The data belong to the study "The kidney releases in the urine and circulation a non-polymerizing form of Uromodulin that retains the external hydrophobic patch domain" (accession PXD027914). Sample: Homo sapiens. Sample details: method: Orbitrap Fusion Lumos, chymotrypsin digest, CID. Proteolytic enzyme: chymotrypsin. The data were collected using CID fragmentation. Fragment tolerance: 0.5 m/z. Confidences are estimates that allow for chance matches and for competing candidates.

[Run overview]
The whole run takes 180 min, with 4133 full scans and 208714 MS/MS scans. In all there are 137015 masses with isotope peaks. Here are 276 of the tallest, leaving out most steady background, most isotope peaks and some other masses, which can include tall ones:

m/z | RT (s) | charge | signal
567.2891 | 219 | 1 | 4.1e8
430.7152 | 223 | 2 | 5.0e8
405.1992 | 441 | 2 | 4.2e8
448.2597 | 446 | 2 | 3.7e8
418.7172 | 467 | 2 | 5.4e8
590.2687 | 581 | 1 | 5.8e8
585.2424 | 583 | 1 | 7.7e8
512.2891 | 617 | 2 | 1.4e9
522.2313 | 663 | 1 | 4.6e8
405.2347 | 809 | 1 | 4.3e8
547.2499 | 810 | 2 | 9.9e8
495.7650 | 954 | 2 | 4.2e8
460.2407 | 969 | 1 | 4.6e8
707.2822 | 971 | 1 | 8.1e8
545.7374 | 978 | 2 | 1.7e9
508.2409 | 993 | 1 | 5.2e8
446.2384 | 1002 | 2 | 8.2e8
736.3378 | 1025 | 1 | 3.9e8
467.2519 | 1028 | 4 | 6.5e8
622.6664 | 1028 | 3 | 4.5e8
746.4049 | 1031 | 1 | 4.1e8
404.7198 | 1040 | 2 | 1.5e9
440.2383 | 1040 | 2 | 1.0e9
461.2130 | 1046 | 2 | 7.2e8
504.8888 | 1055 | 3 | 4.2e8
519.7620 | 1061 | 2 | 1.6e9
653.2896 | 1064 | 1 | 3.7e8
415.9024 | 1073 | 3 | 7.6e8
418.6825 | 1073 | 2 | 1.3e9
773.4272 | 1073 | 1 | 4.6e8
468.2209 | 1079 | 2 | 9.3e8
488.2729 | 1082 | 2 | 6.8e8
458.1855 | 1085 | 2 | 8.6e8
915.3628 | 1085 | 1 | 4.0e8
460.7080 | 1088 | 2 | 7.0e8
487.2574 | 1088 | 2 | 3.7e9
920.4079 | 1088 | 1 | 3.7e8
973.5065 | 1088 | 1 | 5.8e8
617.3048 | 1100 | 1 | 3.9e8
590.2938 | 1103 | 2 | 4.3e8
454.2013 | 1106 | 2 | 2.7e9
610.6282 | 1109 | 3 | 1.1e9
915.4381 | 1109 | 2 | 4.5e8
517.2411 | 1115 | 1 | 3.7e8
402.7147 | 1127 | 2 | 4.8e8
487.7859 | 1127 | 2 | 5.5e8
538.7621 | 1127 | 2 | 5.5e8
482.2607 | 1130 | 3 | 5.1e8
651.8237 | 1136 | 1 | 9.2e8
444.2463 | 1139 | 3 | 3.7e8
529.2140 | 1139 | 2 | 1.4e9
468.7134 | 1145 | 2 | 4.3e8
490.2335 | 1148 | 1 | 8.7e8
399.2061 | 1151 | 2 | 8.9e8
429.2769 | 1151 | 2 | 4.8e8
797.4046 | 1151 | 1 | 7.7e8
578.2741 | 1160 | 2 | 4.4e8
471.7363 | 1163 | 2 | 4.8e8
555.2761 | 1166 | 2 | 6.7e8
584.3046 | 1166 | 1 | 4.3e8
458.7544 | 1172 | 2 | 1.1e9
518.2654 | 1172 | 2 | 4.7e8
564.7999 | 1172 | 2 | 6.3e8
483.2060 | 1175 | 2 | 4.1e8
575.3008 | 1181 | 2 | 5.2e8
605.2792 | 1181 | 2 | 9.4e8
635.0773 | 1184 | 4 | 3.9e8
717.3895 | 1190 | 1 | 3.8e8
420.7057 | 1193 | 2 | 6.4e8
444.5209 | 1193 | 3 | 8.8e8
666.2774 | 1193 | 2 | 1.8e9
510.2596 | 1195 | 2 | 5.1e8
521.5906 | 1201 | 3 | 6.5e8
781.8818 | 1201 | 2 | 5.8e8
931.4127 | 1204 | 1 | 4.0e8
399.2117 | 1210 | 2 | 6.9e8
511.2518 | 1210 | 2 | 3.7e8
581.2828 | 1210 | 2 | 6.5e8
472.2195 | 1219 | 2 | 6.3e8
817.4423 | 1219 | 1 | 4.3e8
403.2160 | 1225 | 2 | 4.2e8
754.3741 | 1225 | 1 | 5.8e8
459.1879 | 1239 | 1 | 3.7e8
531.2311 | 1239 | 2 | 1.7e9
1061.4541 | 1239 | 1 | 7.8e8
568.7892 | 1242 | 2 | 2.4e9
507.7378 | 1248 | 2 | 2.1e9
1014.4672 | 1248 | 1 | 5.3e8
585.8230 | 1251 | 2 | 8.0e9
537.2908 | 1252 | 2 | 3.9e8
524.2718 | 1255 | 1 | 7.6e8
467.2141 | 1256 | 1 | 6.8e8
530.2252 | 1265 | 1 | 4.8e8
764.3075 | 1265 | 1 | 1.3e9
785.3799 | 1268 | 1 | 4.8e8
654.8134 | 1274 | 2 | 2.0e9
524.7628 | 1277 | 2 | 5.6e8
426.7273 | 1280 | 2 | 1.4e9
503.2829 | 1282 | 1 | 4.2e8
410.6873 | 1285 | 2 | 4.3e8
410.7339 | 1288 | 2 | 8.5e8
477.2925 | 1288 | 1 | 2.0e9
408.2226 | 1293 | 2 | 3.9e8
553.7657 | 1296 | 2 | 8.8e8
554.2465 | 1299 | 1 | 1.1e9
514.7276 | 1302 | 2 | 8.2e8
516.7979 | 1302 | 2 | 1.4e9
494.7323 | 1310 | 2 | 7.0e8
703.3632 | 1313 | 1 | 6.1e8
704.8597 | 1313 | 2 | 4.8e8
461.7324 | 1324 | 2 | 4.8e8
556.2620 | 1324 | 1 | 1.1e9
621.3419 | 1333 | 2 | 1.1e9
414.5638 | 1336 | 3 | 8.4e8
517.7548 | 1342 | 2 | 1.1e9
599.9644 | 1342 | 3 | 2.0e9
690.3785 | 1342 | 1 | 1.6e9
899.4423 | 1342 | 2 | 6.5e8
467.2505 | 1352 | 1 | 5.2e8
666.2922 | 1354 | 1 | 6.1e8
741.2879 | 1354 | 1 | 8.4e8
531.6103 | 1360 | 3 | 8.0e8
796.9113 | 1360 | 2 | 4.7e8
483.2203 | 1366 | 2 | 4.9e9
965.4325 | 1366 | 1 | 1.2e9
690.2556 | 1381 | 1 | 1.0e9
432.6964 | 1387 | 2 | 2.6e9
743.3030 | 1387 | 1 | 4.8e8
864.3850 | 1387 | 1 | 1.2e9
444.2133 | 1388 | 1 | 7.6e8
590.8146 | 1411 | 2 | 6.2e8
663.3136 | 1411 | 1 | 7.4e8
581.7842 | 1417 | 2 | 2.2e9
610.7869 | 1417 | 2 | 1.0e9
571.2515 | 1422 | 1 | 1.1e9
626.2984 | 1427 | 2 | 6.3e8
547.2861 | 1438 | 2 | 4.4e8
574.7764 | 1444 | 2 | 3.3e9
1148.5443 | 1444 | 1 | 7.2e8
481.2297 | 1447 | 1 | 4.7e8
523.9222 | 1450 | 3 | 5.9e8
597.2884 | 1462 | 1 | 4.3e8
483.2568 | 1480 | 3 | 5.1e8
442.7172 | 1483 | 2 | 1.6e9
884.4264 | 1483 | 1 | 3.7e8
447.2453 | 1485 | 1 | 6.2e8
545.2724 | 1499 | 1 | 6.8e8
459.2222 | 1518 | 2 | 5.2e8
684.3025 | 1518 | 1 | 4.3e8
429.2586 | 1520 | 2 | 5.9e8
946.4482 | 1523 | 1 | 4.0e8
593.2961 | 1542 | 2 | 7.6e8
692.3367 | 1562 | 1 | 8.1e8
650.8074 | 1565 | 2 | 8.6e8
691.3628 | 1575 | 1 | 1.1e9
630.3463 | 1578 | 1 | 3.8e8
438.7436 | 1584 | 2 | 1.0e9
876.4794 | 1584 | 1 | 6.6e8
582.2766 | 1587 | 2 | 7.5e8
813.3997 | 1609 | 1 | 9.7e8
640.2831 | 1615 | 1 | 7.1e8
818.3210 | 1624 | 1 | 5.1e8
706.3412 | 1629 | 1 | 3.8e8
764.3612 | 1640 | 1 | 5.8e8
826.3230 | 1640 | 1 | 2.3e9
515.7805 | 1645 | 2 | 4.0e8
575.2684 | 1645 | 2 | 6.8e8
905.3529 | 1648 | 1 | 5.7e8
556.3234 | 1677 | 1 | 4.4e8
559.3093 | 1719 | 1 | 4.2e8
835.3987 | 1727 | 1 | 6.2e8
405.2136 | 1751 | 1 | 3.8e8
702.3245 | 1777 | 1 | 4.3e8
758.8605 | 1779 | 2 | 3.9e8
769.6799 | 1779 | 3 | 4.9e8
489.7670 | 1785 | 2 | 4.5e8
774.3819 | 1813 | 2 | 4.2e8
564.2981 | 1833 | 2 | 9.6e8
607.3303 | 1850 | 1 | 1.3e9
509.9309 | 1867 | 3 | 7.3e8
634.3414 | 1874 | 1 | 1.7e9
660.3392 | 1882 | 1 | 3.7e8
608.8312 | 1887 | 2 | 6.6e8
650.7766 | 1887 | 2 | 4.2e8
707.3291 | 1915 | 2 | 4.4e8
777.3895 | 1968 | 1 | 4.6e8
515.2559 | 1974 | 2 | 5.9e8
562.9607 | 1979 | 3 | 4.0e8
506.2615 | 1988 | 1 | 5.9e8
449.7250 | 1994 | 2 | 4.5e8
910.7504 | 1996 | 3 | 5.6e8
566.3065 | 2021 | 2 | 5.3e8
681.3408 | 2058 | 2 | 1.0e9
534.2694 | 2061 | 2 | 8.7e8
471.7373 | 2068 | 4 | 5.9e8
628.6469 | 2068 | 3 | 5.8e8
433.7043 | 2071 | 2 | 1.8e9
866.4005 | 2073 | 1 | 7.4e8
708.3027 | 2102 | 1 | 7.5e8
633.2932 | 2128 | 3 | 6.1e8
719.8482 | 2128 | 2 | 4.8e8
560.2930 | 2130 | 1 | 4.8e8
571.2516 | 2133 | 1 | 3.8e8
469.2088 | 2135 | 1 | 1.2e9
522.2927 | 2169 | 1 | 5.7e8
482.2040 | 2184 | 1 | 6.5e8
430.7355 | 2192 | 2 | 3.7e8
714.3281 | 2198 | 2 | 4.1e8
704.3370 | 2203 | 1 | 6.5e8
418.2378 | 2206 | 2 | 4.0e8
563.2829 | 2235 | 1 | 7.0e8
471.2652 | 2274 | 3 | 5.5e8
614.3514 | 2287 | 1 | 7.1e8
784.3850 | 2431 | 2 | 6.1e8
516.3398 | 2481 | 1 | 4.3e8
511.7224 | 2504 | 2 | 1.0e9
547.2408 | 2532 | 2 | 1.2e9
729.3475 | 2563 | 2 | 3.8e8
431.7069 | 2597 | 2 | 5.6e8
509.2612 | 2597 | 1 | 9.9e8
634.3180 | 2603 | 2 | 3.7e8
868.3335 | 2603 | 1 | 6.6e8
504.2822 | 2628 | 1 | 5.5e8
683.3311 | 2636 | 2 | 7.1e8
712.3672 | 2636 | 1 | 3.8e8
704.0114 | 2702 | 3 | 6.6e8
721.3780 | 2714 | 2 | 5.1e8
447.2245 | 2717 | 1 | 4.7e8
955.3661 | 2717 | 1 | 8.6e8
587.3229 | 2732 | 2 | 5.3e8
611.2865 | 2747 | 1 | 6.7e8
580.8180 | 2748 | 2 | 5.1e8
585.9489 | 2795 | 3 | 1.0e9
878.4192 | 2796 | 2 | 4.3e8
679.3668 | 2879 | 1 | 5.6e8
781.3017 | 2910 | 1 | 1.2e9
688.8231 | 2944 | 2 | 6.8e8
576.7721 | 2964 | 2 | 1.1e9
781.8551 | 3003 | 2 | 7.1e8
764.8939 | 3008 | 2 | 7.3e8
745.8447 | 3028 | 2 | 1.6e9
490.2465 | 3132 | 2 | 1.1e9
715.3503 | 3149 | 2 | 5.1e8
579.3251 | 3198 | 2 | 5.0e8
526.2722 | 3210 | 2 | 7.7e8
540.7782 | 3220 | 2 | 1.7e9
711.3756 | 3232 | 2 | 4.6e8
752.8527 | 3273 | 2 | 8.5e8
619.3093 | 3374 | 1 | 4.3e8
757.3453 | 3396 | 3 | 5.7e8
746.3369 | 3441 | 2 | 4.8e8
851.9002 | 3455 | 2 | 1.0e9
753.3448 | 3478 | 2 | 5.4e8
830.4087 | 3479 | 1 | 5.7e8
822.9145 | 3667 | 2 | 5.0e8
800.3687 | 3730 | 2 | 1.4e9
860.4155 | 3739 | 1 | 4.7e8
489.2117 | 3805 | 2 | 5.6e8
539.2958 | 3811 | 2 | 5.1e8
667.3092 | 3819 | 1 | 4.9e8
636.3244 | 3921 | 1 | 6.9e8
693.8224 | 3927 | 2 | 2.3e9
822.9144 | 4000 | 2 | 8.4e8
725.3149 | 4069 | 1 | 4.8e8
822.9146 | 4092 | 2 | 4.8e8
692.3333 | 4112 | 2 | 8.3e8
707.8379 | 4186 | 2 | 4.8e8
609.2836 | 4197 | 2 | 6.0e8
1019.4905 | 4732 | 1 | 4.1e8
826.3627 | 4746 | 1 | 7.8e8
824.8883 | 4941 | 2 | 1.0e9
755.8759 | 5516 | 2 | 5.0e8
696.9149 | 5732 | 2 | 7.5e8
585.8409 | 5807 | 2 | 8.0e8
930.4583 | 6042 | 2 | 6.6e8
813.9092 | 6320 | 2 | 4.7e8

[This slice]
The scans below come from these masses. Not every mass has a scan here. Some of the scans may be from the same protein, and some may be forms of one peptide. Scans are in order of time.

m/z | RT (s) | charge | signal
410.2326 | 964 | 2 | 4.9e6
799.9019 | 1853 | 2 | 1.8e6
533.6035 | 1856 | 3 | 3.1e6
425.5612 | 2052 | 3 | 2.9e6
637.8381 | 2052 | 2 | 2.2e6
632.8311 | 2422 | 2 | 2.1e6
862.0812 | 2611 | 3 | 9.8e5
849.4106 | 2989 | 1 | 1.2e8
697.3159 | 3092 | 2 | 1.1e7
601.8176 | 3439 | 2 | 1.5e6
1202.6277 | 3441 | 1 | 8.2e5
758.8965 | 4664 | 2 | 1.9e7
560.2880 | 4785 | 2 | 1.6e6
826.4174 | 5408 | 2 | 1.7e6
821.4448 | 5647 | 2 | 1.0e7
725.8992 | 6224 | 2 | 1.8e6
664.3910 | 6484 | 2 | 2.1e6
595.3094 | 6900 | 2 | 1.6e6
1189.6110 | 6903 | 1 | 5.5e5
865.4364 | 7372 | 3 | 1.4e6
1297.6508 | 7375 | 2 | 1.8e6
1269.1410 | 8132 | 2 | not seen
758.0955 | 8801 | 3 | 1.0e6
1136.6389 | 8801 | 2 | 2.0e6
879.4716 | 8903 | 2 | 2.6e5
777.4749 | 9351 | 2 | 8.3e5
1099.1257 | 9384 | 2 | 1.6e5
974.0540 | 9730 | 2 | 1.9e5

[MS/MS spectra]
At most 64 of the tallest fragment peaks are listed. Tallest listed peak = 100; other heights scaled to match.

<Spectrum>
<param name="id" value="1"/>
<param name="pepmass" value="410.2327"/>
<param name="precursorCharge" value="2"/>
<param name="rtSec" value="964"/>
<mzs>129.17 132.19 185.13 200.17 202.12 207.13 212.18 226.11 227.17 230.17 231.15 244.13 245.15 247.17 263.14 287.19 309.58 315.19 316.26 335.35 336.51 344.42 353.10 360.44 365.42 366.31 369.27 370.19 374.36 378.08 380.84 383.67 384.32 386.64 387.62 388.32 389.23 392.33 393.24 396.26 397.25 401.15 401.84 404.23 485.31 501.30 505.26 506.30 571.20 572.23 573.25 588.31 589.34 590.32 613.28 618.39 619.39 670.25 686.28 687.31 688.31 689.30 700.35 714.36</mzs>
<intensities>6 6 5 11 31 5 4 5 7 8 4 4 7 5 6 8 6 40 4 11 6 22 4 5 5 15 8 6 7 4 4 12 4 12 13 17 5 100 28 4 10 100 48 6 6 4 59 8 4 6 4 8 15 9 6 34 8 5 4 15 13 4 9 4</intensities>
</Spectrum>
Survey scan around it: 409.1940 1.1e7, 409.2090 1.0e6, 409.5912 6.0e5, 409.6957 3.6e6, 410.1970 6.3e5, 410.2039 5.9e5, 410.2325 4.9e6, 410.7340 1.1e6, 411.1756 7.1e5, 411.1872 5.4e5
Fragment ions: parent-H2O^2 at 401.15, y(5) at 505.26, b(3) at 315.19, y(6) at 618.39, b(2) at 202.12, y(4)-H2O at 388.32, y(3) at 335.35, b(4)-NH3 at 397.25, b(7) at 700.35, y(6)+i at 619.39, y(5)+i at 506.30, a(3) at 287.19, b(5) at 485.31, b(6) at 613.28, y(2) at 207.13, b(2)-NH3 at 185.13, b(4)-H2O at 396.26, y(7)-H2O at 714.36
Proposed sequence: SNLVAKST 99%
Source protein: Glutathione hydrolase 6 (GGT6, Q6P531)

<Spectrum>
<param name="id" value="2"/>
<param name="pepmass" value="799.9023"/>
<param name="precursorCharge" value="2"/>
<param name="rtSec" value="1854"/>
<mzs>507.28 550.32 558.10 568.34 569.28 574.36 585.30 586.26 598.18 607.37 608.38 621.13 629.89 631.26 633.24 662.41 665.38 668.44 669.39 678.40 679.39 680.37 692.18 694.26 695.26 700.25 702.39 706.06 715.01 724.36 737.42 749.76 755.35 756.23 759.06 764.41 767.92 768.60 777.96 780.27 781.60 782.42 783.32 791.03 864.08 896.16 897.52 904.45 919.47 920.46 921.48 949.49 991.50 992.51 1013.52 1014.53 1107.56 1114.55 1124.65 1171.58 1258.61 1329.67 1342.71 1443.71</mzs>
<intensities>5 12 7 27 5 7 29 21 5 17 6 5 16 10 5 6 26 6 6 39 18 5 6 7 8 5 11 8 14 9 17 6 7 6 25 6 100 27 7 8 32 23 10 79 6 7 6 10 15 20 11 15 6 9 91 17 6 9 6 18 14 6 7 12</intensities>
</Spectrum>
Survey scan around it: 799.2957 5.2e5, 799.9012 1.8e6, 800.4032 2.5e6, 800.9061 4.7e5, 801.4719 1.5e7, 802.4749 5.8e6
Fragment ions: y(9) at 1013.52, parent-H2O^2 at 791.03, b(7)-H2O at 568.34, b(8)-H2O or y(13)^2 at 665.38, y(11) at 1171.58, y(9)+i at 1014.53, y(12)^2 at 629.89, y(12) at 1258.61, y(14)^2 at 715.01, b(15) at 1443.71, y(6) at 702.39, y(5) at 631.26, y(10) at 1114.55, y(14)-H2O^2 at 706.06, b(14) at 1342.71, b(12)-NH3 at 1107.56, b(12) at 1124.65, y(13) at 1329.67, b(10) at 897.52, y(9)^2 at 507.28
Proposed sequence: GLVASGTPDVARAM(ox)TH 99%
Source protein: Glutathione hydrolase 6 (GGT6, Q6P531)

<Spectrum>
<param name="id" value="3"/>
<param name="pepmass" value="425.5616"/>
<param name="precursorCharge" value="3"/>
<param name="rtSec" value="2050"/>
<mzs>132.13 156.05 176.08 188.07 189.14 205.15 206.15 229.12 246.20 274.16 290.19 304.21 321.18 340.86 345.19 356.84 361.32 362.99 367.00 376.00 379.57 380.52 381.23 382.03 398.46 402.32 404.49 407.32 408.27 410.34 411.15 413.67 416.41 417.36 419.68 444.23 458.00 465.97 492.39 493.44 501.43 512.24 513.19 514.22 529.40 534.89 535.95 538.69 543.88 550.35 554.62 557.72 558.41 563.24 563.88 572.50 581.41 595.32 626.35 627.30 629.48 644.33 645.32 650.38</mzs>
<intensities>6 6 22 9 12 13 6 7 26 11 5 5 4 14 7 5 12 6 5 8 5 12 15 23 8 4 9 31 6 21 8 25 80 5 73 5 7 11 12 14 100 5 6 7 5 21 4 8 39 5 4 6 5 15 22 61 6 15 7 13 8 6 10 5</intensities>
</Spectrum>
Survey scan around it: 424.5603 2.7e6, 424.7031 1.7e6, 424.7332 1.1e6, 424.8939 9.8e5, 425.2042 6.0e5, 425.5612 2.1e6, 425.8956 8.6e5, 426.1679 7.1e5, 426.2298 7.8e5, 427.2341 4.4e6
Fragment ions: y(10)^2 at 501.43, y(8)^2 at 416.41, parent-H2O^3 at 419.68, b(11)^2 at 572.50, b(10)^2 at 543.88, y(8)-H2O^2 at 407.32, a(2) at 246.20, b(10)-H2O^2 at 534.89, y(6) at 595.32, b(6)^2 at 340.86, b(9)^2 at 493.44, y(2) at 189.14, y(4) at 361.32, b(2) at 274.16, y(9)^2 at 465.97, b(3) at 345.19, y(1) at 132.13, b(4) at 444.23, y(3) at 290.19
Proposed sequence: C(cam)LAVVHPHATGL 98%
Source protein: Glutathione hydrolase 6 (GGT6, Q6P531)

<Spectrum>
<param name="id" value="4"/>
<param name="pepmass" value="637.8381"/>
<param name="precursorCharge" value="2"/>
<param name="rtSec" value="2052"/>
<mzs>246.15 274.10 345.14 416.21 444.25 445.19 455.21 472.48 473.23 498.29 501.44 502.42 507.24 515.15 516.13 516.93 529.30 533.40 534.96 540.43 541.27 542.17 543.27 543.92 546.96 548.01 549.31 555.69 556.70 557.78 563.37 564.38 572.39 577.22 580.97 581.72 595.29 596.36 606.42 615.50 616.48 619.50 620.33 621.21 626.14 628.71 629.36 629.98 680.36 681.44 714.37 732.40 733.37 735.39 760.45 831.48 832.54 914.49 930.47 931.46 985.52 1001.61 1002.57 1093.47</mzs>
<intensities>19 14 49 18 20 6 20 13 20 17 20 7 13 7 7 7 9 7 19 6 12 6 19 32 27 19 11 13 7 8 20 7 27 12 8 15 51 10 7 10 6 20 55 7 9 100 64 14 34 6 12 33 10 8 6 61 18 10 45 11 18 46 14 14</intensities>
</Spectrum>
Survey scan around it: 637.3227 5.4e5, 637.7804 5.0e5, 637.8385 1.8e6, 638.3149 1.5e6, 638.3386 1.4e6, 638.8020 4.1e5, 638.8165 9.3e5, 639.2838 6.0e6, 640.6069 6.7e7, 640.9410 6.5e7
Same neutral mass as scan 3, in a different charge state and at about the same time. Recurring here: scan 3's b(2), b(3), b(4), b(10)^2, b(11)^2, y(6) and y(10)^2.
Fragment ions: parent-H2O^2 at 628.71, y(8) at 831.48, y(6) at 595.29, b(3) at 345.14, y(10) at 1001.61, y(9) at 930.47, b(6) at 680.36, y(7) at 732.40, b(10)^2 at 543.92, b(11)^2 at 572.39, y(10)^2 at 501.44, b(4) at 444.25, b(5) at 543.27, a(2) at 246.15, b(9) at 985.52, y(8)+i at 832.54, a(4) or y(8)^2 at 416.21, y(5) at 498.29, b(2) at 274.10, y(10)+i at 1002.57, y(7)-H2O at 714.37, y(9)+i at 931.46, y(7)+i at 733.37, b(8) at 914.49, y(6)+i at 596.36, y(11)^2 at 557.78, b(6)+i at 681.44, b(4)+i at 445.19
Proposed sequence: C(cam)LAVVHPHATGL 99%
Source protein: Glutathione hydrolase 6 (GGT6, Q6P531)

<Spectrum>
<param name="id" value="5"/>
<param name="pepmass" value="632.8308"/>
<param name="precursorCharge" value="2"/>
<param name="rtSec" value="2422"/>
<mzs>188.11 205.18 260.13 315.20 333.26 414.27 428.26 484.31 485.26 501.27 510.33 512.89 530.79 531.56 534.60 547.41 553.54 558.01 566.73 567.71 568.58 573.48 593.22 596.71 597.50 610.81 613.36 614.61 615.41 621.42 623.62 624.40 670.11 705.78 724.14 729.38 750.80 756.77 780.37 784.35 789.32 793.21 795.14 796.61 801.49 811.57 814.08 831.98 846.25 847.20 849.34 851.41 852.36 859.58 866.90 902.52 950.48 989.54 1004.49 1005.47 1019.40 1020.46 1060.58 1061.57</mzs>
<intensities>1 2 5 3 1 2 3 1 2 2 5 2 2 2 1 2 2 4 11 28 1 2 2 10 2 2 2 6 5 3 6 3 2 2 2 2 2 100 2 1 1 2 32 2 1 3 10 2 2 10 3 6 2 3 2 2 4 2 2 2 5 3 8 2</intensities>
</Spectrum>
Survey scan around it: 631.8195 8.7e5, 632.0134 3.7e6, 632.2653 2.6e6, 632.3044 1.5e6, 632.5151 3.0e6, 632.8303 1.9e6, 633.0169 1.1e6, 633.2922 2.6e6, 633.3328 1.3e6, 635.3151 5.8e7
Fragment ions: b(11) at 1060.58, y(8) at 851.41, y(9) at 950.48, b(3) at 315.20, b(11)+i at 1061.57, b(4) at 414.27, y(8)+i at 852.36
Proposed sequence: SNLVAKSTTSAW 90%
Source protein: Glutathione hydrolase 6 (GGT6, Q6P531)

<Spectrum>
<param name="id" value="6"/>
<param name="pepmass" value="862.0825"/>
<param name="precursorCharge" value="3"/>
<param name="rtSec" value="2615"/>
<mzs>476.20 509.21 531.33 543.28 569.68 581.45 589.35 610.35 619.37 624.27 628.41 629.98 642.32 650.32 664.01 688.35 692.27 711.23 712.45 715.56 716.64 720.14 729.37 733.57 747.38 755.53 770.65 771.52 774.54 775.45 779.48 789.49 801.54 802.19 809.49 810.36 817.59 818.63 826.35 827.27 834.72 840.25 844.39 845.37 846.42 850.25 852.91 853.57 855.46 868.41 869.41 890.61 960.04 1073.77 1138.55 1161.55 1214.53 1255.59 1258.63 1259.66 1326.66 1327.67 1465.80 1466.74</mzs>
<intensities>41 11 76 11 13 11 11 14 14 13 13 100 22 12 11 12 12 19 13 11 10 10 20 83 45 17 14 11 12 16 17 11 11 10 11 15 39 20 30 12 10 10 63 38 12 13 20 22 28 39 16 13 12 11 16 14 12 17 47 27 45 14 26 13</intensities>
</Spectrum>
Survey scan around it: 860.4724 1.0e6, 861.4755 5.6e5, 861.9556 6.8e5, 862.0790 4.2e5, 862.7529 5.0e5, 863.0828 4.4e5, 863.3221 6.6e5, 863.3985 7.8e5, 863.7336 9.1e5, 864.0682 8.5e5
Fragment ions: y(13)^2 at 629.98, y(13) at 1258.63, b(14) at 1326.66, y(13)+i at 1259.66, y(8) at 853.57, b(7) at 755.53, b(13) at 1255.59, b(12)-H2O at 1138.55, b(13)-H2O^2 at 619.37, b(14)+i at 1327.67, y(12) at 1161.55, b(13)^2 at 628.41, y(12)^2 at 581.45, b(17)^2 at 809.49, b(14)^2 at 664.01
Proposed sequence: (pyro)-QNQGRSTGSLGSVAPPPGGHSHGPGVY 90%
Source protein: Glutathione hydrolase 6 (GGT6, Q6P531)

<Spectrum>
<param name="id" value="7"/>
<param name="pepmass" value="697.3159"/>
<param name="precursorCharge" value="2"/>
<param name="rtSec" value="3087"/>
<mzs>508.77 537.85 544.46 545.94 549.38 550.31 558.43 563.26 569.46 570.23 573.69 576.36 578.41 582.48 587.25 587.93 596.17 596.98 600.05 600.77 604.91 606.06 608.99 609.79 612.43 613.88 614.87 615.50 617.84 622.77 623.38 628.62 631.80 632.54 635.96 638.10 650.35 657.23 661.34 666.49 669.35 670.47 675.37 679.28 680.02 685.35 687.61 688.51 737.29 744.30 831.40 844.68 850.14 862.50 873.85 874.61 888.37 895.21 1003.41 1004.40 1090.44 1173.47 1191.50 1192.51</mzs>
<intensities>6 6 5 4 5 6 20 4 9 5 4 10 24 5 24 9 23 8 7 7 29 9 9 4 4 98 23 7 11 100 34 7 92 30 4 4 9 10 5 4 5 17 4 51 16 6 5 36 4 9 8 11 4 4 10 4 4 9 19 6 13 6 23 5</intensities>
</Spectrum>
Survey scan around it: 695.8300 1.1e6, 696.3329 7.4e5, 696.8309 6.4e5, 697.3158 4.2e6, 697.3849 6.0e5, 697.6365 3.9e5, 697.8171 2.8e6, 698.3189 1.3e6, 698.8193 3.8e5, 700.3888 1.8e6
Fragment ions: b(13)^2 at 631.80, parent-H2O^2 at 688.51, b(12) at 1191.50, b(10) at 1003.41, b(11) at 1090.44, b(6) at 657.23, b(7) at 744.30, y(7) at 650.35, b(8) at 831.40, b(12)-H2O at 1173.47, b(10)+i at 1004.40, b(12)+i at 1192.51, b(5) at 570.23, y(8) at 737.29, y(6) at 563.26, b(9) at 888.37
Proposed sequence: GLFHDSSSGN(deam)STAL 98%
Source protein: Glutathione hydrolase 6 (GGT6, Q6P531)

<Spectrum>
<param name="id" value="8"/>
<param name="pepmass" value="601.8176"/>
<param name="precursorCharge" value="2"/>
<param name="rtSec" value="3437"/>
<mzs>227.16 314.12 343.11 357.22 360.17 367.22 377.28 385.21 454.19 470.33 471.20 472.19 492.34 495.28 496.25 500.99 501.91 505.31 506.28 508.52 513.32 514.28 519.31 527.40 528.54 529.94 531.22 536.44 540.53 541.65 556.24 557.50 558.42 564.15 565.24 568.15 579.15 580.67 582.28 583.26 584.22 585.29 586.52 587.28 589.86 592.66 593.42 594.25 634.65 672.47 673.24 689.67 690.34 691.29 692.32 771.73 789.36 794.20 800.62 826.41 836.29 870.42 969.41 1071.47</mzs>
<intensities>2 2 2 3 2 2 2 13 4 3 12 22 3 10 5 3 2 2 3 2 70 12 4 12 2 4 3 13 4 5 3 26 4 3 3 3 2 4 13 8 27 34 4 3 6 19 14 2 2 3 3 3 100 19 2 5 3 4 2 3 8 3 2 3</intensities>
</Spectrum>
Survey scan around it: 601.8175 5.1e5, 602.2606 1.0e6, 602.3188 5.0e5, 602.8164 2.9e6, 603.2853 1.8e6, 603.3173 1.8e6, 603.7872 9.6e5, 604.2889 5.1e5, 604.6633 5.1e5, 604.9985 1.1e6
Fragment ions: y(7) at 690.34, b(5) at 513.32, y(6)-H2O at 585.29, y(7)+i at 691.29, parent-H2O^2 at 592.66, b(6)-H2O at 582.28, b(5)+i at 514.28, b(5)-H2O at 495.28, b(8) at 826.41, y(8) at 789.36, y(5) at 506.28, y(4) at 377.28, b(3) at 343.11
Proposed sequence: LQTAVSPESSAL 98%
Source protein: Glutathione hydrolase 6 (GGT6, Q6P531)

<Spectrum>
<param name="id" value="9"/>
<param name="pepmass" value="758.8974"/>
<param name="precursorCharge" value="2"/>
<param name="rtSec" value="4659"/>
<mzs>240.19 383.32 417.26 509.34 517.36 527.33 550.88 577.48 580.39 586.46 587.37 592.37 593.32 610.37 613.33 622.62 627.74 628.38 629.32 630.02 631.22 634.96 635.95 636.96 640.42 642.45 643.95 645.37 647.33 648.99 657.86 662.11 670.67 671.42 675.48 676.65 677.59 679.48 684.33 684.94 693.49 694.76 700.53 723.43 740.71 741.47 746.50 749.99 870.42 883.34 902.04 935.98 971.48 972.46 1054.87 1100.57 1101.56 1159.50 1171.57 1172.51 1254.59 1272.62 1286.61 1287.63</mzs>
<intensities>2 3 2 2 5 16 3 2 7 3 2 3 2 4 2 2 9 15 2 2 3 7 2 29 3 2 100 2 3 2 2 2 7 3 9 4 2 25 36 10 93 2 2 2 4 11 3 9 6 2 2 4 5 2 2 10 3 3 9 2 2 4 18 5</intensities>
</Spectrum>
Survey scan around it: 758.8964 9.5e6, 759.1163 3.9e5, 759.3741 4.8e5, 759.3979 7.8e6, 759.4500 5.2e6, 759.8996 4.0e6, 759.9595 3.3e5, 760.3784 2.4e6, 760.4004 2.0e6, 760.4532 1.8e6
Fragment ions: b(12)^2 at 643.95, b(13)^2 or y(13)-H2O^2 at 693.49, b(13)-H2O^2 at 684.33, y(12)-H2O^2 at 636.96, b(12) at 1286.61, b(5) at 527.33, b(10) at 1100.57, parent-H2O^2 at 749.99, b(11) at 1171.57, b(8) at 870.42, b(9) at 971.48, b(12)+i at 1287.63, y(12)-H2O at 1272.62, b(6) at 640.42, y(6) at 647.33, b(10)+i at 1101.56, b(3) at 383.32, b(11)+i at 1172.51, y(4) at 417.26, b(5)-H2O at 509.34
Proposed sequence: ILRGSLDDTEADVL 99%
Source protein: Glutathione hydrolase 6 (GGT6, Q6P531)

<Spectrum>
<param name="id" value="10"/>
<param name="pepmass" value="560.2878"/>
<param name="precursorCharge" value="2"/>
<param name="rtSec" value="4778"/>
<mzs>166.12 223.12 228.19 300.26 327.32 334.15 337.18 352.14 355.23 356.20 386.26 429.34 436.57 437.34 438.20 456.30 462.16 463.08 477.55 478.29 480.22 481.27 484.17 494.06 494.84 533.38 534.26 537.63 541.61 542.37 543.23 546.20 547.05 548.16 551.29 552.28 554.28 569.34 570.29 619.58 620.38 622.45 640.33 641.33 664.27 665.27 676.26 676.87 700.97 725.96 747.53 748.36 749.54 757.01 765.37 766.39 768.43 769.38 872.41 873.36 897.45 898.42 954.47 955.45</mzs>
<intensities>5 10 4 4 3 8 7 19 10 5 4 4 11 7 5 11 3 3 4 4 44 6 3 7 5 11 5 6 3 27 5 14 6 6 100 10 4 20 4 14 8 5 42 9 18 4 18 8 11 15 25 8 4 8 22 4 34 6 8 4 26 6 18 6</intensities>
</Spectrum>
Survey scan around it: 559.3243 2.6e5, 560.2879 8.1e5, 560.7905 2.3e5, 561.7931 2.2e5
Fragment ions: y(4) at 480.22, b(7) at 640.33, b(8) at 768.43, b(9) at 897.45, y(7) at 765.37, b(6) at 569.34, y(3) at 352.14, y(6) at 664.27, b(10) at 954.47, b(5) at 456.30, y(2) at 223.12, b(4) at 355.23, b(7)+i at 641.33, y(3)-H2O at 334.15, b(4)-H2O at 337.18, b(9)+i at 898.42, b(10)+i at 955.45, b(8)+i at 769.38, y(4)+i at 481.27, b(7)-H2O at 622.45, y(1) at 166.12, y(6)+i at 665.27, b(6)+i at 570.29, y(7)+i at 766.39, y(4)-H2O at 462.16
Proposed sequence: VGPTTLAQEGF 99%
Source protein: Glutathione hydrolase 6 (GGT6, Q6P531)

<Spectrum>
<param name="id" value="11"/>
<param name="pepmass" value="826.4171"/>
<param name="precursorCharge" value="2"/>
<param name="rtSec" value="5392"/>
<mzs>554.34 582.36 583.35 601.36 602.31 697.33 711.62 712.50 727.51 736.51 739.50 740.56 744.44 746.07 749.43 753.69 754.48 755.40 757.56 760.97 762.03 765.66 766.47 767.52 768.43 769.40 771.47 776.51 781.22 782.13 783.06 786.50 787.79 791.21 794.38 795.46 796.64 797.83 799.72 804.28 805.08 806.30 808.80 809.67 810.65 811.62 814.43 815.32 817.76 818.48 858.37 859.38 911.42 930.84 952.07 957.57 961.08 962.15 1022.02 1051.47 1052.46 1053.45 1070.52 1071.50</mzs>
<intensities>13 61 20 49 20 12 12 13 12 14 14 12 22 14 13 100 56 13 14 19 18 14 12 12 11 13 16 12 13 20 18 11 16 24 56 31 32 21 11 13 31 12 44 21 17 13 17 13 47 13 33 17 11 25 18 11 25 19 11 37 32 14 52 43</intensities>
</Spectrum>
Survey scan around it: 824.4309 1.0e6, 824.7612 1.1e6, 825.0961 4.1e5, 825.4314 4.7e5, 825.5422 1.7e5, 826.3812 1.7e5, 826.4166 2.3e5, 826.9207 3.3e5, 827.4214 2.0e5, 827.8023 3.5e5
Fragment ions: b(6) at 582.36, b(8) at 794.38, y(9) at 1070.52, y(5) at 601.36, parent-H2O^2 at 817.76, y(9)+i at 1071.50, b(10) at 1051.47, y(7) at 858.37, b(8)+i at 795.46, y(5)+i at 602.31, y(7)+i at 859.38, a(6) at 554.34
Proposed sequence: RSGAPIPDPC(cam)PPFLQ 90%
Source protein: Glutathione hydrolase 6 (GGT6, Q6P531)

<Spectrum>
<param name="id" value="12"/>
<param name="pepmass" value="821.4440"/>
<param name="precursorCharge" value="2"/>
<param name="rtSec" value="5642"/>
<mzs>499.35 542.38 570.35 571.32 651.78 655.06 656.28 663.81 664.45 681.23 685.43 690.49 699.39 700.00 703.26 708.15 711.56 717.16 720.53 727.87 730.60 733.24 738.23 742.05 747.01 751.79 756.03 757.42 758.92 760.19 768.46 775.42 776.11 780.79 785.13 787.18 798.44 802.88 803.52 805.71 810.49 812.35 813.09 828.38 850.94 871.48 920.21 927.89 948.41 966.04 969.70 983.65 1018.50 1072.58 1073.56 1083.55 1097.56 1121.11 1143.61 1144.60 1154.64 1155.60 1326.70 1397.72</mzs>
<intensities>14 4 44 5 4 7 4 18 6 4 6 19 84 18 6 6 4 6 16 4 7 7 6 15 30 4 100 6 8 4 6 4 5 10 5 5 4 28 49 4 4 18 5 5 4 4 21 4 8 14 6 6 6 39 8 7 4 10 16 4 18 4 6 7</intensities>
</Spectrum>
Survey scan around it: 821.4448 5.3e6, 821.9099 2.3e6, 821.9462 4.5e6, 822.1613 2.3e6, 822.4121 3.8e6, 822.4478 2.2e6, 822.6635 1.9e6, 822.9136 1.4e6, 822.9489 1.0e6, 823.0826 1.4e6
Fragment ions: b(16)^2 at 756.03, b(15)^2 at 699.39, b(6) at 570.35, y(11) at 1072.58, b(15)-H2O^2 at 690.49, b(14)^2 at 663.81, b(12) at 1154.64, parent-H2O^2 at 812.35, y(12) at 1143.61, b(5) at 499.35, y(11)+i at 1073.56, b(15) at 1397.72, b(11) at 1083.55, b(8) at 768.46, b(14) at 1326.70, b(6)+i at 571.32, y(12)+i at 1144.60, b(12)+i at 1155.60
Proposed sequence: RSAALAPTSDLAGDALL 99%
Source protein: Glutathione hydrolase 6 (GGT6, Q6P531)

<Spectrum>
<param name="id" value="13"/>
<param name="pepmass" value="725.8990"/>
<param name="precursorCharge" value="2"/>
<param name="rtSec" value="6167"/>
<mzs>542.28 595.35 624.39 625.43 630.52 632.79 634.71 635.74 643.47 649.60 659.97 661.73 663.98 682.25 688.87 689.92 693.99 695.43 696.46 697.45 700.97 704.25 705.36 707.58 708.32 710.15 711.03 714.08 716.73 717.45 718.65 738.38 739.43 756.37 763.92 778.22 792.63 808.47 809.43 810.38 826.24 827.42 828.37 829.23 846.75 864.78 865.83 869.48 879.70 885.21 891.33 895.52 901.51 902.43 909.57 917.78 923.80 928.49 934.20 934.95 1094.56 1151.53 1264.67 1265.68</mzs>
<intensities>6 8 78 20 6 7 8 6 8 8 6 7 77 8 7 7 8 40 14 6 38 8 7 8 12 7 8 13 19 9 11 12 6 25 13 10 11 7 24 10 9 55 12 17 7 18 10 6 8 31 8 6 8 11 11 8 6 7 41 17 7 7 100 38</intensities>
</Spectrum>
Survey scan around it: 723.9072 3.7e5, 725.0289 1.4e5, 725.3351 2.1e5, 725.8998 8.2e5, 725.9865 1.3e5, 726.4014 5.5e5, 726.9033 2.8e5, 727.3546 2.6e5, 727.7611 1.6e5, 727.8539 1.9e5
Fragment ions: b(14) at 1264.67, y(7) at 624.39, b(9) at 827.42, y(8) at 695.43, b(14)+i at 1265.68, b(8) at 756.37, b(9)-H2O at 809.43, y(7)+i at 625.43, parent-H2O^2 at 716.73, y(8)+i at 696.46, b(9)+i at 828.37, b(8)-H2O at 738.38, y(10) at 909.57, y(9) at 808.47, b(13) at 1151.53, b(12) at 1094.56, b(6) at 542.28
Proposed sequence: TSGPAQTLAPGLGLPA 90%
Source protein: Glutathione hydrolase 6 (GGT6, Q6P531)

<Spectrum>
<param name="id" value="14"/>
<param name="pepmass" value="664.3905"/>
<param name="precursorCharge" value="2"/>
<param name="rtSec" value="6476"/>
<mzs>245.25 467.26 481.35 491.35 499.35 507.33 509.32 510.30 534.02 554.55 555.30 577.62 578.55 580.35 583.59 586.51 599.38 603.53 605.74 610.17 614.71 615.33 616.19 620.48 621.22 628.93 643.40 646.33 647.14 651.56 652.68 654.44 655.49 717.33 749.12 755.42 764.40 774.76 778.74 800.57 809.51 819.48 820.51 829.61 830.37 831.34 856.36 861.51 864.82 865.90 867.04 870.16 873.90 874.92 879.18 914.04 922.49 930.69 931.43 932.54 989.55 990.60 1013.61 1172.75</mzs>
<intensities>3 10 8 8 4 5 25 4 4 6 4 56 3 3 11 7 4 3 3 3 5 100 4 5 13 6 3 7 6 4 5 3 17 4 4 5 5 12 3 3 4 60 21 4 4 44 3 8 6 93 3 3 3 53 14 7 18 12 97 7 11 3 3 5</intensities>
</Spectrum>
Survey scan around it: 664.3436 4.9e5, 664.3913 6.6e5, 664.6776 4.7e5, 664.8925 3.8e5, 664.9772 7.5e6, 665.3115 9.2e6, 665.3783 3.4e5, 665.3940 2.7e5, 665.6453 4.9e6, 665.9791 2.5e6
Fragment ions: y(8) at 819.48, b(6) at 509.32, y(8)+i at 820.51, parent-H2O^2 at 655.49, y(10) at 989.55, y(4) at 467.26, a(6) at 481.35, b(6)-H2O at 491.35, b(10) at 861.51, y(13)^2 at 628.93, b(13) at 1172.75, b(6)+i at 510.30, y(10)+i at 990.60, y(5) at 580.35
Proposed sequence: APGLGLPAALPTLH 90%
Source protein: Glutathione hydrolase 6 (GGT6, Q6P531)

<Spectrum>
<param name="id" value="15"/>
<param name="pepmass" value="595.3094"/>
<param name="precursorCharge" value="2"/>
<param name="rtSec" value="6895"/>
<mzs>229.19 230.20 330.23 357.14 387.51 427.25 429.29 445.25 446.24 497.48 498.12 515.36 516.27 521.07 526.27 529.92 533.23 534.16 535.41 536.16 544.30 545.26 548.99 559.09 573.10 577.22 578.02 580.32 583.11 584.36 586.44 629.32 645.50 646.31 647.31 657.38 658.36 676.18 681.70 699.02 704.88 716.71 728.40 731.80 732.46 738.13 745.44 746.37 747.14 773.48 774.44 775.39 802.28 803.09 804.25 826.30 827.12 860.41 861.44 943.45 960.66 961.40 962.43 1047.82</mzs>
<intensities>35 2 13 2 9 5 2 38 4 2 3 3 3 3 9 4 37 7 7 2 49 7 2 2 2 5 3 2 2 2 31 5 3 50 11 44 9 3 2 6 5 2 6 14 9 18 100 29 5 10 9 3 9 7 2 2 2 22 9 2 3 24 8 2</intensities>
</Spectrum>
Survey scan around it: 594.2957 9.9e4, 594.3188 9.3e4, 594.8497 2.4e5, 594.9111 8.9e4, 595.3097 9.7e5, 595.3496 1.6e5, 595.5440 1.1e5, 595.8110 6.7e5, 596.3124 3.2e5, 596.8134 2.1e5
Fragment ions: b(7) at 745.44, b(6) at 646.31, y(5) at 544.30, y(6) at 657.38, y(4) at 445.25, b(5) at 533.23, y(2) at 229.19, parent-H2O^2 at 586.44, b(7)+i at 746.37, b(9) at 961.40, b(8) at 860.41, y(3) at 330.23, b(6)+i at 647.31, y(6)+i at 658.36, y(5)-H2O at 526.27, y(8) at 861.44, b(9)+i at 962.43, y(5)+i at 545.26, b(5)+i at 534.16, b(7)-NH3 at 728.40, b(6)-NH3 at 629.32, y(4)-H2O at 427.25, y(4)+i at 446.24, b(5)-H2O at 515.36, b(9)-H2O at 943.45
Proposed sequence: AQEGFLVDTPL 99%
Source protein: Glutathione hydrolase 6 (GGT6, Q6P531)

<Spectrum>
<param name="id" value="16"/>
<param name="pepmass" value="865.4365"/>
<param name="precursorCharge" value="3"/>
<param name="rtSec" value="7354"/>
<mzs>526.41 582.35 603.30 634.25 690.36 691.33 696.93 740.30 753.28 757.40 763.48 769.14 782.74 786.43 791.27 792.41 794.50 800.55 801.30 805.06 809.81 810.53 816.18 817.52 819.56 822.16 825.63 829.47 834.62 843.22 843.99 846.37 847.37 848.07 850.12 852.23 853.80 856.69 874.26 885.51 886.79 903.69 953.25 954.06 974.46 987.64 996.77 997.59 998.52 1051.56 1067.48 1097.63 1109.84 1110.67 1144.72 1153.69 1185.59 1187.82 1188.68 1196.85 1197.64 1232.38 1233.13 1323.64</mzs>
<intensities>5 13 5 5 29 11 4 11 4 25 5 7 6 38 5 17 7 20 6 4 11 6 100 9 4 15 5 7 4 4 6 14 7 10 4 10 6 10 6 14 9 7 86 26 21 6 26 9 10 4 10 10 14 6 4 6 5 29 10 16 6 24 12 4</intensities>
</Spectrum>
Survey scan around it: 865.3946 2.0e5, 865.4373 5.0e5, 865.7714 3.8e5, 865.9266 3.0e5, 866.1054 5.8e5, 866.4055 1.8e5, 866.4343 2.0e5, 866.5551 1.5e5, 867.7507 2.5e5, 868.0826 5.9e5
Relative to scan 11, this peptide measures about 942.47 Da heavier. The peaks in common include that scan's b(6), b(8) and b(10).
Fragment ions: b(18)^2 at 953.25, y(7) at 690.36, b(23)-H2O^2 at 1187.82, b(19)^2 at 996.77, b(24)^2 at 1232.38, b(23)^2 at 1196.85, b(21)^2 at 1109.84, b(6) at 582.35, y(7)+i at 691.33, b(15)^2 at 817.52, b(8) at 794.50, b(17)^2 at 903.69, y(6) at 603.30, b(10)^2 at 526.41, b(13)^2 at 696.93, b(10) at 1051.56
Proposed sequence: RSGAPIPDPC(cam)PPFLQTAVSPESSAL 99%
Source protein: Glutathione hydrolase 6 (GGT6, Q6P531)

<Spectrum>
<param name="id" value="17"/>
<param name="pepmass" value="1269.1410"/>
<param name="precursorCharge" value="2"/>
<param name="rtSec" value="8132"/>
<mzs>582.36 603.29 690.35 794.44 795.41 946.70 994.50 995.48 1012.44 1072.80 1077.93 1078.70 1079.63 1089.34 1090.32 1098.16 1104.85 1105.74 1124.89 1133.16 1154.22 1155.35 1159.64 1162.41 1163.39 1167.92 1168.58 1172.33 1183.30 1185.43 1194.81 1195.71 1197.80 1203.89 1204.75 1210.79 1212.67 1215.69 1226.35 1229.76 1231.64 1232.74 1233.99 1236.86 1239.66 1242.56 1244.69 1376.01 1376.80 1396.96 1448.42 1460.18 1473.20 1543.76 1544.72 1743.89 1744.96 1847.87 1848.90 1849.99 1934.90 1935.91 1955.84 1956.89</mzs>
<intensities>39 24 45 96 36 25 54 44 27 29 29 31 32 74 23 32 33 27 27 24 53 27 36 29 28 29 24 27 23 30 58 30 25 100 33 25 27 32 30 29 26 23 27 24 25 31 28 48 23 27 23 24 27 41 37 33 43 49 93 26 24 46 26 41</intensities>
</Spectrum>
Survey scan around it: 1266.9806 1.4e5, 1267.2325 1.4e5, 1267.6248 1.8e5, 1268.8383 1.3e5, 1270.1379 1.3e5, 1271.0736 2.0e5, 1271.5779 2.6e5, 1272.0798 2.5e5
Compared with scan 16, this peptide measures about 57.02 Da lighter. The peaks in common include scan 16's b(6), b(8), y(6) and y(7). Moved by the same mass: that scan's b(10) to 994.50.
Fragment ions: b(8) at 794.44, b(10) at 994.50, b(18) at 1847.87, y(7) at 690.35, b(10)+i at 995.48, y(17)+i at 1744.96, y(15) at 1543.76, b(6) at 582.36, y(15)+i at 1544.72, b(8)+i at 795.41, y(17) at 1743.89, y(19) at 1955.84, y(6) at 603.29, b(19) at 1934.90
Proposed sequence: RSGAPIPDPCPPFLQTAVSPESSAL 90%
Source protein: Glutathione hydrolase 6 (GGT6, Q6P531)

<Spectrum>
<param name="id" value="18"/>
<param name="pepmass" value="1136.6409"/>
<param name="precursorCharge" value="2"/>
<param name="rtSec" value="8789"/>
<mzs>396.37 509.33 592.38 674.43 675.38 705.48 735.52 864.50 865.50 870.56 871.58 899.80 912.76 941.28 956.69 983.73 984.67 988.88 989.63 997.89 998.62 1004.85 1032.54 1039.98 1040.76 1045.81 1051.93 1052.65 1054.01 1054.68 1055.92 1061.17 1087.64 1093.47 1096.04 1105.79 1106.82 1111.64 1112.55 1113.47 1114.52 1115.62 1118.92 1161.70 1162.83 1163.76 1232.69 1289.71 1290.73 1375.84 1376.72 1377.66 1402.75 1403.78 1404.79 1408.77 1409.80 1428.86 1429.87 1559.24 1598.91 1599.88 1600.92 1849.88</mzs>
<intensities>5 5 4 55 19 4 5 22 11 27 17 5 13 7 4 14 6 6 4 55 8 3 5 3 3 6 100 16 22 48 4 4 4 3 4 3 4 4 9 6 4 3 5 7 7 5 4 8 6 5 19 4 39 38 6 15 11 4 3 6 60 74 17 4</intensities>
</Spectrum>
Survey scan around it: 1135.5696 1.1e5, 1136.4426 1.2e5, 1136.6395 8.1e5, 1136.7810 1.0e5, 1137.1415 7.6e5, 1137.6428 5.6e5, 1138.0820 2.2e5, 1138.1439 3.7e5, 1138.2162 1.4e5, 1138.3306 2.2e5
Fragment ions: y(19)^2 at 1051.93, b(15)+i at 1599.88, b(15) at 1598.91, b(19)^2 at 997.89, y(6) at 674.43, b(13) at 1402.75, b(13)+i at 1403.78, y(8) at 870.56, b(8) at 864.50, b(20)^2 at 1054.01, y(6)+i at 675.38, y(8)+i at 871.58, y(13) at 1408.77, y(9) at 983.73, b(17)^2 at 912.76, y(13)+i at 1409.80, b(8)+i at 865.50, b(12) at 1289.71, b(11) at 1161.70, y(9)+i at 984.67, b(12)+i at 1290.73, b(10) at 1032.54, b(7) at 735.52, a(4) at 396.37, y(10) at 1111.64
Proposed sequence: AVPRPTLEPAEQLPVPQGILF 99%
Source protein: Glutathione hydrolase 6 (GGT6, Q6P531)

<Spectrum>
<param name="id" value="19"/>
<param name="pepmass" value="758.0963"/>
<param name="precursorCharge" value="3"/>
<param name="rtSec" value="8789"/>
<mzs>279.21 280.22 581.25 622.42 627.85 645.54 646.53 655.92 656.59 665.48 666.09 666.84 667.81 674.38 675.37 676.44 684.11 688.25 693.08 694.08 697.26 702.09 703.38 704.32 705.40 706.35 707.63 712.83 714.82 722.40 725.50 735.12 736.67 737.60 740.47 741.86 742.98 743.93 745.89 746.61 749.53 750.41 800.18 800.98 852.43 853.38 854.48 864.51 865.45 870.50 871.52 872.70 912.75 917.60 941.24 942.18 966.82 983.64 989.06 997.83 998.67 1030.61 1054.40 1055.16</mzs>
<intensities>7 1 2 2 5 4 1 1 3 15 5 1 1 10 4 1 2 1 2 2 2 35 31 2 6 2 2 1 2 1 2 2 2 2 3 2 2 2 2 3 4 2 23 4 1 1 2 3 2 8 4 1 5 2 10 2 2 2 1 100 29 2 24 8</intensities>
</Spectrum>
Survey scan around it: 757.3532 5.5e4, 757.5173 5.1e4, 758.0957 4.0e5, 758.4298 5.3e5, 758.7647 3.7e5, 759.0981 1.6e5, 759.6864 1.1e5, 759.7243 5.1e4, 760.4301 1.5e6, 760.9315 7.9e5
Same neutral mass as scan 18, at another charge and at about the same time. Recurring here: scan 18's b(8), b(17)^2, b(19)^2, b(20)^2, y(6) and y(8).
Fragment ions: b(19)^2 at 997.83, b(13)^2 at 702.09, b(20)^2 at 1054.40, b(15)^2 at 800.18, b(18)^2 at 941.24, y(6) at 674.38, y(8) at 870.50, y(2) at 279.21, b(17)^2 at 912.75, y(8)+i at 871.52, b(12)^2 at 645.54, y(6)+i at 675.37, b(8) at 864.51, b(8)+i at 865.45
Proposed sequence: AVPRPTLEPAEQLPVPQGILF 99%
Source protein: Glutathione hydrolase 6 (GGT6, Q6P531)

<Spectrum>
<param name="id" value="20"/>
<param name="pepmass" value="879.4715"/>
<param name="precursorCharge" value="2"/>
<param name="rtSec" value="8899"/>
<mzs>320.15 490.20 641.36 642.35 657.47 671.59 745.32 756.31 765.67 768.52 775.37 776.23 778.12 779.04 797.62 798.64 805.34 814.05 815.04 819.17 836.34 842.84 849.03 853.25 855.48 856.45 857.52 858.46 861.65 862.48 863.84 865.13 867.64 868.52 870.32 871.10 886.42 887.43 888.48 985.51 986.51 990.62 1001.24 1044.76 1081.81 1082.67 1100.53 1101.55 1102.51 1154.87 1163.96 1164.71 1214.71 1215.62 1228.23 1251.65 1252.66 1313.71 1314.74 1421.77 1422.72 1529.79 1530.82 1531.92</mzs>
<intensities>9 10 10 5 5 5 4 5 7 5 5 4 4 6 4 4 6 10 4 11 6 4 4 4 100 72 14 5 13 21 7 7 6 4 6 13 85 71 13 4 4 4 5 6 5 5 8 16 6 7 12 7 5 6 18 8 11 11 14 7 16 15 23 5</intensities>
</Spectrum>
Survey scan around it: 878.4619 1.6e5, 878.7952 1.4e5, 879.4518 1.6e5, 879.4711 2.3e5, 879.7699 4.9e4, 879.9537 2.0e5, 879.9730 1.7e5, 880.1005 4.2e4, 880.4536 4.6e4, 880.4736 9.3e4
Relative to scan 15, the neutral mass is about 568.32 Da heavier. Recurring here: scan 15's y(6) and y(8). Shifted by that mass: scan 15's b(5) to 1101.55 (b(11) here), b(6) to 1214.71 (b(12) here), b(7) to 1313.71 (b(13) here), b(9) to 1529.79 (b(15) here).
Fragment ions: b(11) at 1101.55, b(15) at 1529.79, y(8) at 861.65, b(13) at 1313.71, y(10)-H2O at 1100.53, b(11)+i at 1102.51, b(12) at 1214.71, y(6) at 657.47, b(8) at 768.52, y(9) at 990.62
Proposed sequence: VGPTTLAQEGFLVDTPL 90%
Source protein: Glutathione hydrolase 6 (GGT6, Q6P531)

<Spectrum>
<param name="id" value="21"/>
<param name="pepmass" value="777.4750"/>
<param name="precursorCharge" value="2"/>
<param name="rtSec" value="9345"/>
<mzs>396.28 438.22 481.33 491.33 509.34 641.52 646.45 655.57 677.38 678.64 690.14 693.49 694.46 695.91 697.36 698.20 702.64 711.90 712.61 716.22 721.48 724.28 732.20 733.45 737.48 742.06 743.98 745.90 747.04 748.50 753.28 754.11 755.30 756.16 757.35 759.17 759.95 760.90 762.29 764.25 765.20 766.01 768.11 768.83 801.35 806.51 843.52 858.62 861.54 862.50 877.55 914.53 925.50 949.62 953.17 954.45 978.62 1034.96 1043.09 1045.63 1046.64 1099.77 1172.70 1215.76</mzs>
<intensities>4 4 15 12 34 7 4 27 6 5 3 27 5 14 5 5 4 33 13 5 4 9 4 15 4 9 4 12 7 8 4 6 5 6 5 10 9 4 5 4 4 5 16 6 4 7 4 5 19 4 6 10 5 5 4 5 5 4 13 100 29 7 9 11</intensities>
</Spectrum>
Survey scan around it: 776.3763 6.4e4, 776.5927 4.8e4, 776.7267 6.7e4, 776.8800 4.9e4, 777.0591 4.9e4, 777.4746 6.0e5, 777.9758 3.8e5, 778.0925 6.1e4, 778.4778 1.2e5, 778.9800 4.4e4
Against scan 14, this peptide measures about 226.17 Da heavier. Recurring here: that scan's b(6), b(10) and b(13). Shifted by that mass, divided by the ion's charge: scan 14's y(4) to 693.49 (y(6) here), y(5) to 806.51 (y(7) here), y(8) to 1045.63 (y(10) here), y(10) to 1215.76 (y(12) here), y(13)^2 to 742.06 (y(15)^2 here).
Fragment ions: y(10) at 1045.63, b(6) at 509.34, b(15)^2 at 711.90, y(10)+i at 1046.64, y(6) at 693.49, b(14)^2 at 655.57, b(10) at 861.54, a(6) at 481.33, b(6)-H2O at 491.33, y(12) at 1215.76, y(15)^2 at 742.06, b(13) at 1172.70, b(9) at 748.50, y(7) at 806.51, b(8) at 677.38, y(8) at 877.55, y(6)+i at 694.46, b(10)+i at 862.50, b(5) at 396.28, b(10)-H2O at 843.52
Proposed sequence: APGLGLPAALPTLHLL 99%
Source protein: Glutathione hydrolase 6 (GGT6, Q6P531)

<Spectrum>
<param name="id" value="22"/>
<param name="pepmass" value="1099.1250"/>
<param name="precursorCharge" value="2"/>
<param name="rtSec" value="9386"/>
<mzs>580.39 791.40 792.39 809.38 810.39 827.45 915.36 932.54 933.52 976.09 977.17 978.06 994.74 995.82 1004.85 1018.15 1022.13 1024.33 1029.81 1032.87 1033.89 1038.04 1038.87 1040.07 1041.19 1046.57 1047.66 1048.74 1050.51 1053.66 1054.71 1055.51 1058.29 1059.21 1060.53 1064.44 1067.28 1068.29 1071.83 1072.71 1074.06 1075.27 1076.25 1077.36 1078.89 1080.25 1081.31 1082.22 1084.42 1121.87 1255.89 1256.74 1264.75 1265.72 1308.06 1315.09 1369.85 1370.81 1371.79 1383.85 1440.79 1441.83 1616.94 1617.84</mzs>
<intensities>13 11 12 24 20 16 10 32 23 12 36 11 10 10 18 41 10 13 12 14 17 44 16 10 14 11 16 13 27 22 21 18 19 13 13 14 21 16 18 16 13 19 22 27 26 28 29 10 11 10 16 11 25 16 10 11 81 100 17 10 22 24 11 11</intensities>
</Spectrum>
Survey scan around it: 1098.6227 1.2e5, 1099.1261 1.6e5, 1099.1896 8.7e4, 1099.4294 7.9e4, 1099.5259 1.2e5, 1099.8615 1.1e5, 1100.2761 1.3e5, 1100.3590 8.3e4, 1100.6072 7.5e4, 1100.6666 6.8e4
Fragment ions: y(14) at 1369.85, y(9) at 932.54, b(14) at 1264.75, y(15)+i at 1441.83, b(9)-H2O at 809.38, y(9)+i at 933.52, y(15) at 1440.79, y(21)^2 at 1004.85, b(9) at 827.45, b(14)+i at 1265.72, y(5) at 580.39, y(20)^2 at 976.09, b(18) at 1616.94, b(18)+i at 1617.84
Proposed sequence: TSGPAQTLAPGLGLPAALPTLHL isolated at M+1 85%
Source protein: Glutathione hydrolase 6 (GGT6, Q6P531)

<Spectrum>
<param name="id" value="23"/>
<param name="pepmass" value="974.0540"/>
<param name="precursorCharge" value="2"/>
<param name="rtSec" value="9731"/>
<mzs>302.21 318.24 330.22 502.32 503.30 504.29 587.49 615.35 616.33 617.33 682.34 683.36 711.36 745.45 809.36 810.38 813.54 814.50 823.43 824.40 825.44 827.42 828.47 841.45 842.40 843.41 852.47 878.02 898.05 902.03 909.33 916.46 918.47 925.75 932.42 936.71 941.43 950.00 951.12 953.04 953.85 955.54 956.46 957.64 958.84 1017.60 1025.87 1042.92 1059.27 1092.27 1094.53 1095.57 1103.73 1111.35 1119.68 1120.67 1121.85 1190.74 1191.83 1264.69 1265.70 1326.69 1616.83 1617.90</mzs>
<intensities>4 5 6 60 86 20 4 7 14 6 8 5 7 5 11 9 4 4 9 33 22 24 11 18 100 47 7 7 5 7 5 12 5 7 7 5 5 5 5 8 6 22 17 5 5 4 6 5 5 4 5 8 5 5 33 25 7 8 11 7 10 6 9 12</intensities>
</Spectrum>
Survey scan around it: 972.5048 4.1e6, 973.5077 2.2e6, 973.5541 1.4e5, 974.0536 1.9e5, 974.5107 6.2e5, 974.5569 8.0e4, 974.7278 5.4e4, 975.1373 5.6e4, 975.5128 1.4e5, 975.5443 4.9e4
Fragment ions: -
Proposed sequence: no confident match

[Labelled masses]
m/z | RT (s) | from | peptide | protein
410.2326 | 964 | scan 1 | SNLVAKST | GGT6
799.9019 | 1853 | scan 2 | GLVASGTPDVARAM(ox)TH | GGT6
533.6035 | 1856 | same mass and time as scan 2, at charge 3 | GLVASGTPDVARAM(ox)TH | GGT6
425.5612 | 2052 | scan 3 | C(cam)LAVVHPHATGL | GGT6
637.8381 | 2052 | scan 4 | C(cam)LAVVHPHATGL | GGT6
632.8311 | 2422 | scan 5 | SNLVAKSTTSAW | GGT6
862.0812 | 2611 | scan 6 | (pyro)-QNQGRSTGSLGSVAPPPGGHSHGPGVY | GGT6
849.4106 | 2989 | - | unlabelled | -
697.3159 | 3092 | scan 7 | GLFHDSSSGN(deam)STAL | GGT6
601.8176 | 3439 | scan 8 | LQTAVSPESSAL | GGT6
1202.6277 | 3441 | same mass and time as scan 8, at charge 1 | LQTAVSPESSAL | GGT6
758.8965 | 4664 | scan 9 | ILRGSLDDTEADVL | GGT6
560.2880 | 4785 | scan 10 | VGPTTLAQEGF | GGT6
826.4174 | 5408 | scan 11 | RSGAPIPDPC(cam)PPFLQ | GGT6
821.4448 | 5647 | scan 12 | RSAALAPTSDLAGDALL | GGT6
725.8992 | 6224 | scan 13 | TSGPAQTLAPGLGLPA | GGT6
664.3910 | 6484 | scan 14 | APGLGLPAALPTLH | GGT6
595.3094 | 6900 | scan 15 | AQEGFLVDTPL | GGT6
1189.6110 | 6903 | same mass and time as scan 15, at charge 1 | AQEGFLVDTPL | GGT6
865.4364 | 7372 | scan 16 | RSGAPIPDPC(cam)PPFLQTAVSPESSAL | GGT6
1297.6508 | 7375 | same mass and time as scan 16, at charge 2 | RSGAPIPDPC(cam)PPFLQTAVSPESSAL | GGT6
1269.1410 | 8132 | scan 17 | RSGAPIPDPCPPFLQTAVSPESSAL | GGT6
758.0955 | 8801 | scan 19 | AVPRPTLEPAEQLPVPQGILF | GGT6
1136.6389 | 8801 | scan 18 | AVPRPTLEPAEQLPVPQGILF | GGT6
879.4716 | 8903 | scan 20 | VGPTTLAQEGFLVDTPL | GGT6
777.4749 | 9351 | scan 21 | APGLGLPAALPTLHLL | GGT6
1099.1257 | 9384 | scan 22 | TSGPAQTLAPGLGLPAALPTLHL isolated at M+1 | GGT6
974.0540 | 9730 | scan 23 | unlabelled | -

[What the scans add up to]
- Scans 1, 2, 3, 4, 5, 6, 7, 8, 9, 10, 11, 12, 13, 14, 15, 16, 17, 18, 19, 20, 21 and 22: 19 peptides of Glutathione hydrolase 6 (GGT6, Q6P531). These scans cover residues 79-105, 135-146, 152-189, 203-219, 259-275, 289-309, 329-353, 387-398 and 403-432 of its 493 residues.